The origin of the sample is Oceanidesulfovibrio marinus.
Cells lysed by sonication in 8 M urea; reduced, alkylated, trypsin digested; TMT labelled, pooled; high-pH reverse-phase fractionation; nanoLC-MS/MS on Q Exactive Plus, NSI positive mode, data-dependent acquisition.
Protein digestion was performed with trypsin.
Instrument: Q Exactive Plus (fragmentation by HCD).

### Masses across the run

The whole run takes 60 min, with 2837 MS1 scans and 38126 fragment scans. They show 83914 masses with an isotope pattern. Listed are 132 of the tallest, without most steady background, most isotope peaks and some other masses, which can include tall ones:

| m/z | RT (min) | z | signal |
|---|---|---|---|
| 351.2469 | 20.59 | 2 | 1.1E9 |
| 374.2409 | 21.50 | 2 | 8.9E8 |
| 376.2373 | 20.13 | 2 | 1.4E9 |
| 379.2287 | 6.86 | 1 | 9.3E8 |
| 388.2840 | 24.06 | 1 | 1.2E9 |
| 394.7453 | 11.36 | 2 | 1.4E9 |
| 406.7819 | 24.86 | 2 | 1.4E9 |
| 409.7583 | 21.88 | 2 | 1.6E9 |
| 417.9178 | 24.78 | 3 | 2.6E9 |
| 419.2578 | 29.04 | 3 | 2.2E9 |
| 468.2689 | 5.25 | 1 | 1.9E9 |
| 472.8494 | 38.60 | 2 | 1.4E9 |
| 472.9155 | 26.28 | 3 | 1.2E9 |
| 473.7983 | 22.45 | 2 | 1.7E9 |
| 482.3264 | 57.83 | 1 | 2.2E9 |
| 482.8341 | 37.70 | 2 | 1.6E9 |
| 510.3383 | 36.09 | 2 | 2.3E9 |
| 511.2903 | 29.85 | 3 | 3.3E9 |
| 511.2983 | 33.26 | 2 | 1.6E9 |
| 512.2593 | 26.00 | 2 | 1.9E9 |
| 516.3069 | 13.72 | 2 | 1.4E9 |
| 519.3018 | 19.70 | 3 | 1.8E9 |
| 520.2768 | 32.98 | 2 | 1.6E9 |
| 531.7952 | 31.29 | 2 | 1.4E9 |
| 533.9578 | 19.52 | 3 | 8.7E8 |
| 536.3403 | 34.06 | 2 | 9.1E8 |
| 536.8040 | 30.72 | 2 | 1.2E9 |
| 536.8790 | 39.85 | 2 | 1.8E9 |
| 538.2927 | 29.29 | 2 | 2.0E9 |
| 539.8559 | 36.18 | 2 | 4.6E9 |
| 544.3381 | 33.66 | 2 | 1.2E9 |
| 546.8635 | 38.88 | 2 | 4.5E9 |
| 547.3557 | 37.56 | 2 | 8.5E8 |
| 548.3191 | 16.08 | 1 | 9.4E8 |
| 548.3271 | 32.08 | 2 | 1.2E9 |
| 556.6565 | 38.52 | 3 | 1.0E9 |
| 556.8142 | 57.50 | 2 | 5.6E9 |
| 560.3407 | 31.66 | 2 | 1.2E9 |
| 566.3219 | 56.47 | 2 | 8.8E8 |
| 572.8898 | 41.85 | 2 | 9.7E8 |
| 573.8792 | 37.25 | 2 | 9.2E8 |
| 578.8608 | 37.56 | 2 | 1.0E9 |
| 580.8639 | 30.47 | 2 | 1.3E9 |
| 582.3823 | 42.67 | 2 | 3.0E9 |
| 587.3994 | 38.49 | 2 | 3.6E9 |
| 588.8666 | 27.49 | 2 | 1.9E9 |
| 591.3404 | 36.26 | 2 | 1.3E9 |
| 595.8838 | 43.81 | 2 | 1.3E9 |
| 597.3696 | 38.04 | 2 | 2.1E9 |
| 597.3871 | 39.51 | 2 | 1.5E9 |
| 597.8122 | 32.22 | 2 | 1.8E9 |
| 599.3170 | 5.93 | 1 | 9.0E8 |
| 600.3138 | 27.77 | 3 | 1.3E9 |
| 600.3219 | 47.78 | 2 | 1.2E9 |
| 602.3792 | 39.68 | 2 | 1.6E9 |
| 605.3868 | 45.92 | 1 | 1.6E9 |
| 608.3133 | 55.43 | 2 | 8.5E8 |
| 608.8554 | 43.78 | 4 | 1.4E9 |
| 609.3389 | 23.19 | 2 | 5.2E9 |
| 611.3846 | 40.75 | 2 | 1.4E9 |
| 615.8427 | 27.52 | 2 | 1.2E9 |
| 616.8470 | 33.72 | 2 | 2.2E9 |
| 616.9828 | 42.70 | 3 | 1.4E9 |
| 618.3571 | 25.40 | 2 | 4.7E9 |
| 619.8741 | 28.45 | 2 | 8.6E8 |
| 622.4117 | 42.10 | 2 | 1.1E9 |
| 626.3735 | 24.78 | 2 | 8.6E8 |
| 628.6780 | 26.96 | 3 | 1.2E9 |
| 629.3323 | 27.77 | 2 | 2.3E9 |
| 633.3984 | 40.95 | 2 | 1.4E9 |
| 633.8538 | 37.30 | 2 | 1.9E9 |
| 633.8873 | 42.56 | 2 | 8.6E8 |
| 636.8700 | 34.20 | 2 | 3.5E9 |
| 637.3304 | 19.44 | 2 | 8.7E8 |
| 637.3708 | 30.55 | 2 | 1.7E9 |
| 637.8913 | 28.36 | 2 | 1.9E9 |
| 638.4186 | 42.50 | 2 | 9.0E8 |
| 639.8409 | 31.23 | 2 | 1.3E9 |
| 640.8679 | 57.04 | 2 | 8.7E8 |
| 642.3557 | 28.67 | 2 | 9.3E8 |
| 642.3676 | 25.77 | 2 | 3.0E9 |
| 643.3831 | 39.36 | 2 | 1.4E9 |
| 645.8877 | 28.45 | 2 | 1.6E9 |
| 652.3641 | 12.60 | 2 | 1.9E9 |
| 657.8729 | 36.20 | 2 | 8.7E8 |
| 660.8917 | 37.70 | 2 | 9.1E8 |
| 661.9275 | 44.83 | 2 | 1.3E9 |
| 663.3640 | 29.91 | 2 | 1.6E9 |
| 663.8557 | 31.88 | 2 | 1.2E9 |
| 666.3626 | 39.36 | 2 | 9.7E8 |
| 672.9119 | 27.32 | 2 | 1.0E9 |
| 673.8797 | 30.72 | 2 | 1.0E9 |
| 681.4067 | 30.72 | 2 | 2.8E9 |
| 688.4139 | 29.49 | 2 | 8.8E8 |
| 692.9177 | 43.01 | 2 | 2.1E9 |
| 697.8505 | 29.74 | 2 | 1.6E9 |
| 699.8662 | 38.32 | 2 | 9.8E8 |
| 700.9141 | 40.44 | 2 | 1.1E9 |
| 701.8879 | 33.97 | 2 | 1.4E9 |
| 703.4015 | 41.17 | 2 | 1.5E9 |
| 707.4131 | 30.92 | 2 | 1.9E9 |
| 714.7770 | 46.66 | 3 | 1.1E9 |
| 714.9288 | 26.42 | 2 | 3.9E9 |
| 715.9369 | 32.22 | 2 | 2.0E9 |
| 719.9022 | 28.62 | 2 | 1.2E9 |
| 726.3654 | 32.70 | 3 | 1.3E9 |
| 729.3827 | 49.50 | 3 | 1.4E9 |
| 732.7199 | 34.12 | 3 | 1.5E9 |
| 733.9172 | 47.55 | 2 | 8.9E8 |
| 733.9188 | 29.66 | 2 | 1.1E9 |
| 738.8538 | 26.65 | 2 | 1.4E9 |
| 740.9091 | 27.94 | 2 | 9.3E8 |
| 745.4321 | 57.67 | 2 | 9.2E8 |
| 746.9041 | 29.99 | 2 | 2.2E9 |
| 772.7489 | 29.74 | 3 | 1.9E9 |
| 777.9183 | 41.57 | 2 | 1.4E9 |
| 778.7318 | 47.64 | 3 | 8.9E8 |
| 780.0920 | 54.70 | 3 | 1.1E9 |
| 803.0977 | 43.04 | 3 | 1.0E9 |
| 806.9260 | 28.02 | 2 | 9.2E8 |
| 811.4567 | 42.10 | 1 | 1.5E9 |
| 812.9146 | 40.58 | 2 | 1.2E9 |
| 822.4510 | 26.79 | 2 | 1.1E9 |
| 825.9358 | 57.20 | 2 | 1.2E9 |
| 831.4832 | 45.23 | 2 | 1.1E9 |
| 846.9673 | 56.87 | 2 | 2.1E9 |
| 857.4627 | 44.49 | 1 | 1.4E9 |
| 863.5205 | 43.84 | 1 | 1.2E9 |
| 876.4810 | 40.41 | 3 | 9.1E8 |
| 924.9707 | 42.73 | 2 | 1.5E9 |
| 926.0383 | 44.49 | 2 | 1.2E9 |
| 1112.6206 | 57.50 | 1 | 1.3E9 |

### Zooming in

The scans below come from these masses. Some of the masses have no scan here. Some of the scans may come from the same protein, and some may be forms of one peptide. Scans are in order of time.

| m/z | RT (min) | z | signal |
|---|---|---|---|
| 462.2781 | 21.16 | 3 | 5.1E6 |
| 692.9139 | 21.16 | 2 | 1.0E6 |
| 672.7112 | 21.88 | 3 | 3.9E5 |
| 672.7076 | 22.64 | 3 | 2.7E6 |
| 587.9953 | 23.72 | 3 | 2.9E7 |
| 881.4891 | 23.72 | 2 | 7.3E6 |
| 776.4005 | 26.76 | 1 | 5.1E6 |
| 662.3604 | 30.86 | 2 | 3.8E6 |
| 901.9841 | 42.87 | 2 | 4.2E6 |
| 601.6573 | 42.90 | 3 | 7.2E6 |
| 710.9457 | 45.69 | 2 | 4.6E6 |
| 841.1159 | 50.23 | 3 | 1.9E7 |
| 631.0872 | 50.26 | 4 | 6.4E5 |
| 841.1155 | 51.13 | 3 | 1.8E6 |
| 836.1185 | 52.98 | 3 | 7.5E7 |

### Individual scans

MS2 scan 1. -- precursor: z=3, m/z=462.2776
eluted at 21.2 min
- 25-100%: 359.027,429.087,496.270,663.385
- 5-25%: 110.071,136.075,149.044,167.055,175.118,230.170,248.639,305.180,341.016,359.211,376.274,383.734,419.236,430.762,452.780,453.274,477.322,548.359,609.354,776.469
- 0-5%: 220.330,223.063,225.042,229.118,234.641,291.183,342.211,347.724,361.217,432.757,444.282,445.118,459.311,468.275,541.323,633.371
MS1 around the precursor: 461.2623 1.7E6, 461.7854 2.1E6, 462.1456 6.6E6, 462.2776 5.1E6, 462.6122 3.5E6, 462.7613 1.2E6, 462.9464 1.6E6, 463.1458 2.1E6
Peaks accounted for:
376.27 → y1 +K[TMT6plex]
477.32 → y2 +T
548.36 → y3 +A
663.39 → y4 +N[Deamidated]
776.47 → y5 +I
359.21 → b1 +[TMT6plex]-E
496.27 → b2 +H
248.64 → b2²⁺
609.35 → b3 +I
305.18 → b3²⁺
419.24 → b5²⁺ +IN[Deamidated]
459.31 → y2-H2O
468.28 → a2
229.12 → int. IN[Deamidated]
110.07 → imm H
230.17 → intact tag
What it could be:
- [TMT6plex]-EHIIN[Deamidated]ATK[TMT6plex] - firm, 99%
Protein: Xanthine dehydrogenase family protein subunit M (DQK91_14280, A0A6P1ZIL5)

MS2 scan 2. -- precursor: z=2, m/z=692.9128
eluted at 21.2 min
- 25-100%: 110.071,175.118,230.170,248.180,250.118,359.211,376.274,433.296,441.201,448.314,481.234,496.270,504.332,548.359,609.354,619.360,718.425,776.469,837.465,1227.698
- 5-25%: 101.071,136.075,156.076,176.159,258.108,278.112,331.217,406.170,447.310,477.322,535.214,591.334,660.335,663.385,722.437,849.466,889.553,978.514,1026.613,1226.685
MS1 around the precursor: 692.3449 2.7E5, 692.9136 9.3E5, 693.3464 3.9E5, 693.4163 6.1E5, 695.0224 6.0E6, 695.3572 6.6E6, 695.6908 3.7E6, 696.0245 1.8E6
Same neutral mass as scan 1, at another charge and at about the same time. Shared peaks include that scan's b1, b2, b3, y1, y2, y3, y4 and y5.
Peaks accounted for:
376.27 → y1 +K[TMT6plex]
477.32 → y2 +T
548.36 → y3 +A
663.39 → y4 +N[Deamidated]
776.47 → y5 +I
889.55 → y6 +I
1026.61 → y7 +H
359.21 → b1 +[TMT6plex]-E
496.27 → b2 +H
609.35 → b3 +I
722.44 → b4 +I
837.47 → b5 +N[Deamidated]
331.22 → a1
110.07 → imm H
230.17 → intact tag
What it could be:
- [TMT6plex]-EHIIN[Deamidated]ATK[TMT6plex] - firm, 99%
Protein: Xanthine dehydrogenase family protein subunit M (DQK91_14280, A0A6P1ZIL5)

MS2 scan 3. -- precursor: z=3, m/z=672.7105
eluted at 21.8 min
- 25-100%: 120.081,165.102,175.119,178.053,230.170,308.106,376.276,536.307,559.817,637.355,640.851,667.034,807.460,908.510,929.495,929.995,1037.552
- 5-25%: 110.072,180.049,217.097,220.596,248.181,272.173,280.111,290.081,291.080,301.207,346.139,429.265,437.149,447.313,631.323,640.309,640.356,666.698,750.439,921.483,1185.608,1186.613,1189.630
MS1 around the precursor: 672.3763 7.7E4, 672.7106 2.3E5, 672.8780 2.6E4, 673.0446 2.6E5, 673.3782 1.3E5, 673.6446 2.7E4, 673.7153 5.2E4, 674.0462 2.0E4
Peaks accounted for: none made
What it could be: none found

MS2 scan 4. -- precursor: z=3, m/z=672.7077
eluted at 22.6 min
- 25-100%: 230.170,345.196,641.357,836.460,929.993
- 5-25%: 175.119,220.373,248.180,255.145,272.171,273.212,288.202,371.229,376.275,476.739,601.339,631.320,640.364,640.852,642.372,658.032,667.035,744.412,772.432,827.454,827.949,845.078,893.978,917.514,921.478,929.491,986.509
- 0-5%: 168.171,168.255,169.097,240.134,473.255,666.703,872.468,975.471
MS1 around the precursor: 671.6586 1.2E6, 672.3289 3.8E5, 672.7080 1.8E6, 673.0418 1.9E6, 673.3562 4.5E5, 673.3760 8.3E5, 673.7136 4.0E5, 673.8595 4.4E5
Peaks accounted for:
175.12 → y1 +R
272.17 → y2 +P
917.51 → y5 +C[Carbamidomethyl]QK[TMT6plex]
601.34 → y8²⁺ +GNI
772.43 → y12²⁺
836.46 → y13²⁺ +Q
345.20 → b1 +[TMT6plex]-N[Deamidated]
473.26 → b2 +Q
631.32 → b4 +GT
744.41 → b5 +I
872.47 → b7 +AG
986.51 → b8 +N
255.15 → y2-NH3
827.45 → y13-H2O²⁺
827.95 → y13-NH3²⁺
666.70 → parent-H2O³⁺
667.04 → parent-NH3³⁺
230.17 → intact tag
What it could be:
- [TMT6plex]-N[Deamidated]QGTIAGNIC[Carbamidomethyl]QK[TMT6plex]PR - firm, 99%
Protein: Xanthine dehydrogenase family protein subunit M (DQK91_14280, A0A6P1ZIL5)

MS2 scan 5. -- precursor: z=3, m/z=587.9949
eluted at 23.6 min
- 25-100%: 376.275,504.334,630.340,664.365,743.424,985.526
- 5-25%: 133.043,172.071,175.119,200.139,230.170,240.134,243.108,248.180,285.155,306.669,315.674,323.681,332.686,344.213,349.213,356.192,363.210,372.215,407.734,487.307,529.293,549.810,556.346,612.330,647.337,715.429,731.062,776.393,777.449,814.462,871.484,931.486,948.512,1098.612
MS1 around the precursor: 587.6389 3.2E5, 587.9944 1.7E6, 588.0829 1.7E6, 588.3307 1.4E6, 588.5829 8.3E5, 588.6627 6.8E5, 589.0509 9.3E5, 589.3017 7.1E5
Peaks accounted for:
376.28 → y1 +K[TMT6plex]
504.33 → y2 +Q
664.37 → y3 +C[Carbamidomethyl]
332.69 → y3²⁺
777.45 → y4 +I
948.51 → y6 +GN
344.21 → b1 +[TMT6plex]-N
529.29 → b3 +QG
630.34 → b4 +T
743.42 → b5 +I
814.46 → b6 +A
871.48 → b7 +G
985.53 → b8 +N
1098.61 → b9 +I
487.31 → y2-NH3
647.34 → y3-NH3
931.49 → y6-NH3
612.33 → b4-H2O
715.43 → a5
172.07 → int. GN
243.11 → int. AGN
285.16 → int. GNI
356.19 → int. IAGN
133.04 → imm C(cam)
230.17 → intact tag
What it could be:
- [TMT6plex]-NQGTIAGNIC[Carbamidomethyl]QK[TMT6plex] - firm, 99%
Protein: Xanthine dehydrogenase family protein subunit M (DQK91_14280, A0A6P1ZIL5)

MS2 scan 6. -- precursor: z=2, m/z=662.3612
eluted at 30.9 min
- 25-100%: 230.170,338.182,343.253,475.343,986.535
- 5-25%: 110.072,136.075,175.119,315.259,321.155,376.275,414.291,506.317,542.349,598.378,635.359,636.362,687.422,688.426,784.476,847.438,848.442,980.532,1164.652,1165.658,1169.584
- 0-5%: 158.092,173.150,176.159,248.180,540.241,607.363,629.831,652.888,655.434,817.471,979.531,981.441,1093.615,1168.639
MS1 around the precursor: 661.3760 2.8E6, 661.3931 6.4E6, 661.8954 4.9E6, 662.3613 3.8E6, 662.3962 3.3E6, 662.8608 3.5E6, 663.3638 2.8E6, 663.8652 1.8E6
Peaks accounted for:
175.12 → y1 +R
338.18 → y2 +Y
540.24 → y4 +SD
343.25 → b1 +[TMT6plex]-L
414.29 → b2 +A
542.35 → b3 +Q
655.43 → b4 +L
784.48 → b5 +E
986.54 → b7 +SD
158.09 → y1-NH3
321.16 → y2-NH3
315.26 → a1
136.08 → imm Y
230.17 → intact tag
What it could be:
- [TMT6plex]-LAQLESDYR - firm, 99%
Protein: HlyD family type I secretion periplasmic adaptor subunit (DQK91_20990, A0A6P1ZAA8)

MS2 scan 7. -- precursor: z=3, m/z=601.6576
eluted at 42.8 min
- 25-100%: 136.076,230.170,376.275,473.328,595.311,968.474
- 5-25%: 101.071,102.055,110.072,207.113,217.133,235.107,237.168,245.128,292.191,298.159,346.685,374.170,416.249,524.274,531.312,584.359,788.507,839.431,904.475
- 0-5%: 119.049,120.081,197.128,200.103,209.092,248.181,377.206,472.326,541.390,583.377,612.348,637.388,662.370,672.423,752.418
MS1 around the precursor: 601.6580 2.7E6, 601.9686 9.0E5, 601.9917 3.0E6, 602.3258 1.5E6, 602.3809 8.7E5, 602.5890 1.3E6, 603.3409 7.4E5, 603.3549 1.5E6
Peaks accounted for:
376.28 → y1 +K[TMT6plex]
473.33 → y2 +P
237.17 → y2²⁺
672.42 → y4 +AQ
377.21 → b1 +[TMT6plex]-M[Oxidation]
524.27 → b2 +F
595.31 → b3 +A
839.43 → b5 +PF
968.47 → b6 +E
583.38 → y3-H2O
584.36 → y3-NH3
531.31 → b3-CH4SO
904.48 → b6-CH4SO
200.10 → int. AQ
207.11 → int. YA-CO
217.13 → int. PF-CO
235.11 → int. YA
245.13 → int. PF
374.17 → int. PFE
101.07 → imm Q
102.06 → imm E
120.08 → imm F
136.08 → imm Y
230.17 → intact tag
What it could be:
- [TMT6plex]-M[Oxidation]FAPFEYAQPK[TMT6plex] - firm, 99%
Protein: Xanthine dehydrogenase family protein subunit M (DQK91_14280, A0A6P1ZIL5)

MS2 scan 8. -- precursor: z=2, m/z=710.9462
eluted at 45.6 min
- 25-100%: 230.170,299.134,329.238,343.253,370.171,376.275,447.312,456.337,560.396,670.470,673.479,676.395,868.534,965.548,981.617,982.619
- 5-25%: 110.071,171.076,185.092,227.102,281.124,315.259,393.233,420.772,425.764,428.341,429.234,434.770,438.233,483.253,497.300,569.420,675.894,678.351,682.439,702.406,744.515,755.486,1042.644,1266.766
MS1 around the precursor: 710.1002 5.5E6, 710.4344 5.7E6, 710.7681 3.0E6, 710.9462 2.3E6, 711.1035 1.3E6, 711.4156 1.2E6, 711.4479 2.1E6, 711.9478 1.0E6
Peaks accounted for:
376.28 → y1 +K[TMT6plex]
965.55 → y6
343.25 → b1 +[TMT6plex]-L
456.34 → b2 +I
315.26 → a1
428.34 → a2
230.17 → intact tag
What it could be:
- [TMT6plex]-LIPESYLK[TMT6plex] - firm, 98%
Protein: HlyD family type I secretion periplasmic adaptor subunit (DQK91_20990, A0A6P1ZAA8)

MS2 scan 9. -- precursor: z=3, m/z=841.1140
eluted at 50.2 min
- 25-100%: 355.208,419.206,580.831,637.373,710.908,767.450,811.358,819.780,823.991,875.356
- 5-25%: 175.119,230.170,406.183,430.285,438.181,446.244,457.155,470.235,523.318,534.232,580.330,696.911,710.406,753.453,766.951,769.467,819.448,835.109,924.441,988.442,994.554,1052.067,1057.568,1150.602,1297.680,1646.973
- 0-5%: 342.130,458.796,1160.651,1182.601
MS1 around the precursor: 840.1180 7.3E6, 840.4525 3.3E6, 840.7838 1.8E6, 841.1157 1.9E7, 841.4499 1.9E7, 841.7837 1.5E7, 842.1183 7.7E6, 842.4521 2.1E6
Peaks accounted for:
175.12 → y1 +R
419.21 → y3 +PM[Oxidation]
534.23 → y4 +D
875.36 → y7 +PED
438.18 → y7²⁺
988.44 → y8 +L
446.24 → b2 +[TMT6plex]-TD
458.80 → b4²⁺ +K[TMT6plex]I
523.32 → b5²⁺ +E
1160.65 → b6 +D
580.83 → b6²⁺
637.37 → b7²⁺ +I
710.91 → b8²⁺ +F
767.45 → b9²⁺ +I
1646.97 → b10 +L
823.99 → b10²⁺
994.55 → b13²⁺ +PED
1052.07 → b14²⁺ +D
355.21 → y3-CH4SO
470.24 → y4-CH4SO
811.36 → y7-CH4SO
406.18 → y7-CH4SO²⁺
924.44 → y8-CH4SO
1297.68 → y11-CH4SO
819.78 → parent-CH4SO³⁺
835.11 → parent-H2O³⁺
342.13 → int. PED
457.16 → int. PEDD
230.17 → intact tag
What it could be:
- [TMT6plex]-TDK[TMT6plex]IEDIFILPEDDPM[Oxidation]R - firm, 99%
Protein: Xanthine dehydrogenase family protein subunit M (DQK91_14280, A0A6P1ZIL5)

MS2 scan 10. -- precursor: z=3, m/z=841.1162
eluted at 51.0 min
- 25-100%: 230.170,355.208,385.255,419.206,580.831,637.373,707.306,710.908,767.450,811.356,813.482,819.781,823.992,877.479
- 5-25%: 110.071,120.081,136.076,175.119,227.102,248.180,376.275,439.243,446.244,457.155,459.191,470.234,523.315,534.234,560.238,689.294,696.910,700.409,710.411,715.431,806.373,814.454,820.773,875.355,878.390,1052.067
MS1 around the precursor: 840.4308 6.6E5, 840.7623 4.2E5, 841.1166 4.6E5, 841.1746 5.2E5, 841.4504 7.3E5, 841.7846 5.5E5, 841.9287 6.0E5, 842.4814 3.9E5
Same precursor as scan 9. Recurring here: that scan's b8²⁺, b9²⁺, b10²⁺, b14²⁺, y1, y3, y4 and y7.
Peaks accounted for:
175.12 → y1 +R
419.21 → y3 +PM[Oxidation]
534.23 → y4 +D
875.36 → y7 +PED
446.24 → b2 +[TMT6plex]-TD
523.32 → b5²⁺ +K[TMT6plex]IE
580.83 → b6²⁺ +D
637.37 → b7²⁺ +I
710.91 → b8²⁺ +F
767.45 → b9²⁺ +I
823.99 → b10²⁺ +L
1052.07 → b14²⁺
355.21 → y3-CH4SO
470.23 → y4-CH4SO
811.36 → y7-CH4SO
819.78 → parent-CH4SO³⁺
227.10 → int. PE
457.16 → int. PEDD
120.08 → imm F
230.17 → intact tag
What it could be:
- [TMT6plex]-TDK[TMT6plex]IEDIFILPEDDPM[Oxidation]R - firm, 99%
Protein: Xanthine dehydrogenase family protein subunit M (DQK91_14280, A0A6P1ZIL5)

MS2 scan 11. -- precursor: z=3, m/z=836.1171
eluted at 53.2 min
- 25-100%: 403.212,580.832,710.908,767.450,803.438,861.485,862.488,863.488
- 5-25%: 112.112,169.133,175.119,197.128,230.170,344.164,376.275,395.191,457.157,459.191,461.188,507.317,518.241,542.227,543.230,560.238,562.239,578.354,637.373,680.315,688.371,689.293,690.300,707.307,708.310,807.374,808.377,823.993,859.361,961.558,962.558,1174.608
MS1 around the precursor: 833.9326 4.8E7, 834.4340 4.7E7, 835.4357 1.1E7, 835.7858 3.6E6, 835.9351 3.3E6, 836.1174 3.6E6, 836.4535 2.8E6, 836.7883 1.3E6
Peaks accounted for:
175.12 → y1 +R
403.21 → y3 +PM
518.24 → y4 +D
859.36 → y7 +PED
580.83 → b6²⁺
637.37 → b7²⁺ +I
710.91 → b8²⁺ +F
767.45 → b9²⁺ +I
823.99 → b10²⁺ +L
457.16 → int. PEDD
230.17 → intact tag
What it could be:
- [TMT6plex]-TDK[TMT6plex]IEDIFILPEDDPMR with an M+1 precursor - firm, 99%
Protein: Xanthine dehydrogenase family protein subunit M (DQK91_14280, A0A6P1ZIL5)

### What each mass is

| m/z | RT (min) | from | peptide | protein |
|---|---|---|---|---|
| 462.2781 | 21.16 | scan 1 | [TMT6plex]-EHIIN[Deamidated]ATK[TMT6plex] | Xanthine dehydrogenase family protein subunit M (A0A6P1ZIL5) |
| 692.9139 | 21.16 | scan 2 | [TMT6plex]-EHIIN[Deamidated]ATK[TMT6plex] | Xanthine dehydrogenase family protein subunit M (A0A6P1ZIL5) |
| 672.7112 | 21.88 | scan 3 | unknown | - |
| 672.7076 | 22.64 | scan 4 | [TMT6plex]-N[Deamidated]QGTIAGNIC[Carbamidomethyl]QK[TMT6plex]PR | Xanthine dehydrogenase family protein subunit M (A0A6P1ZIL5) |
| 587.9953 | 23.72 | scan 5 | [TMT6plex]-NQGTIAGNIC[Carbamidomethyl]QK[TMT6plex] | Xanthine dehydrogenase family protein subunit M (A0A6P1ZIL5) |
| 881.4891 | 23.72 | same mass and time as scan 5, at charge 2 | [TMT6plex]-NQGTIAGNIC[Carbamidomethyl]QK[TMT6plex] | Xanthine dehydrogenase family protein subunit M (A0A6P1ZIL5) |
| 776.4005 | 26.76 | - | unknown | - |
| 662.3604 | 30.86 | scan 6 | [TMT6plex]-LAQLESDYR | HlyD family type I secretion periplasmic adaptor subunit (A0A6P1ZAA8) |
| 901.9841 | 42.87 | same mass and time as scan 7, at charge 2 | [TMT6plex]-M[Oxidation]FAPFEYAQPK[TMT6plex] | Xanthine dehydrogenase family protein subunit M (A0A6P1ZIL5) |
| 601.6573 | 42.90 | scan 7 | [TMT6plex]-M[Oxidation]FAPFEYAQPK[TMT6plex] | Xanthine dehydrogenase family protein subunit M (A0A6P1ZIL5) |
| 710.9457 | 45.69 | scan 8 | [TMT6plex]-LIPESYLK[TMT6plex] | HlyD family type I secretion periplasmic adaptor subunit (A0A6P1ZAA8) |
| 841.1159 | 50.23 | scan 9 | [TMT6plex]-TDK[TMT6plex]IEDIFILPEDDPM[Oxidation]R | Xanthine dehydrogenase family protein subunit M (A0A6P1ZIL5) |
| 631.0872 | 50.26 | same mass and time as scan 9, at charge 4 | [TMT6plex]-TDK[TMT6plex]IEDIFILPEDDPM[Oxidation]R | Xanthine dehydrogenase family protein subunit M (A0A6P1ZIL5) |
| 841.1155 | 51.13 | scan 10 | [TMT6plex]-TDK[TMT6plex]IEDIFILPEDDPM[Oxidation]R | Xanthine dehydrogenase family protein subunit M (A0A6P1ZIL5) |
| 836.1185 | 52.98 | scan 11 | [TMT6plex]-TDK[TMT6plex]IEDIFILPEDDPMR with an M+1 precursor | Xanthine dehydrogenase family protein subunit M (A0A6P1ZIL5) |

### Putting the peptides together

- Scans 1, 2, 4, 5, 7, 9, 10 and 11: 5 peptides of Xanthine dehydrogenase family protein subunit M (DQK91_14280, A0A6P1ZIL5). These scans cover residues 1-11, 40-47, 106-119 and 184-200 of its 326 residues.
- Scans 6 and 8: 2 peptides of HlyD family type I secretion periplasmic adaptor subunit (DQK91_20990, A0A6P1ZAA8). These scans cover residues 65-72 and 253-261 of its 456 residues.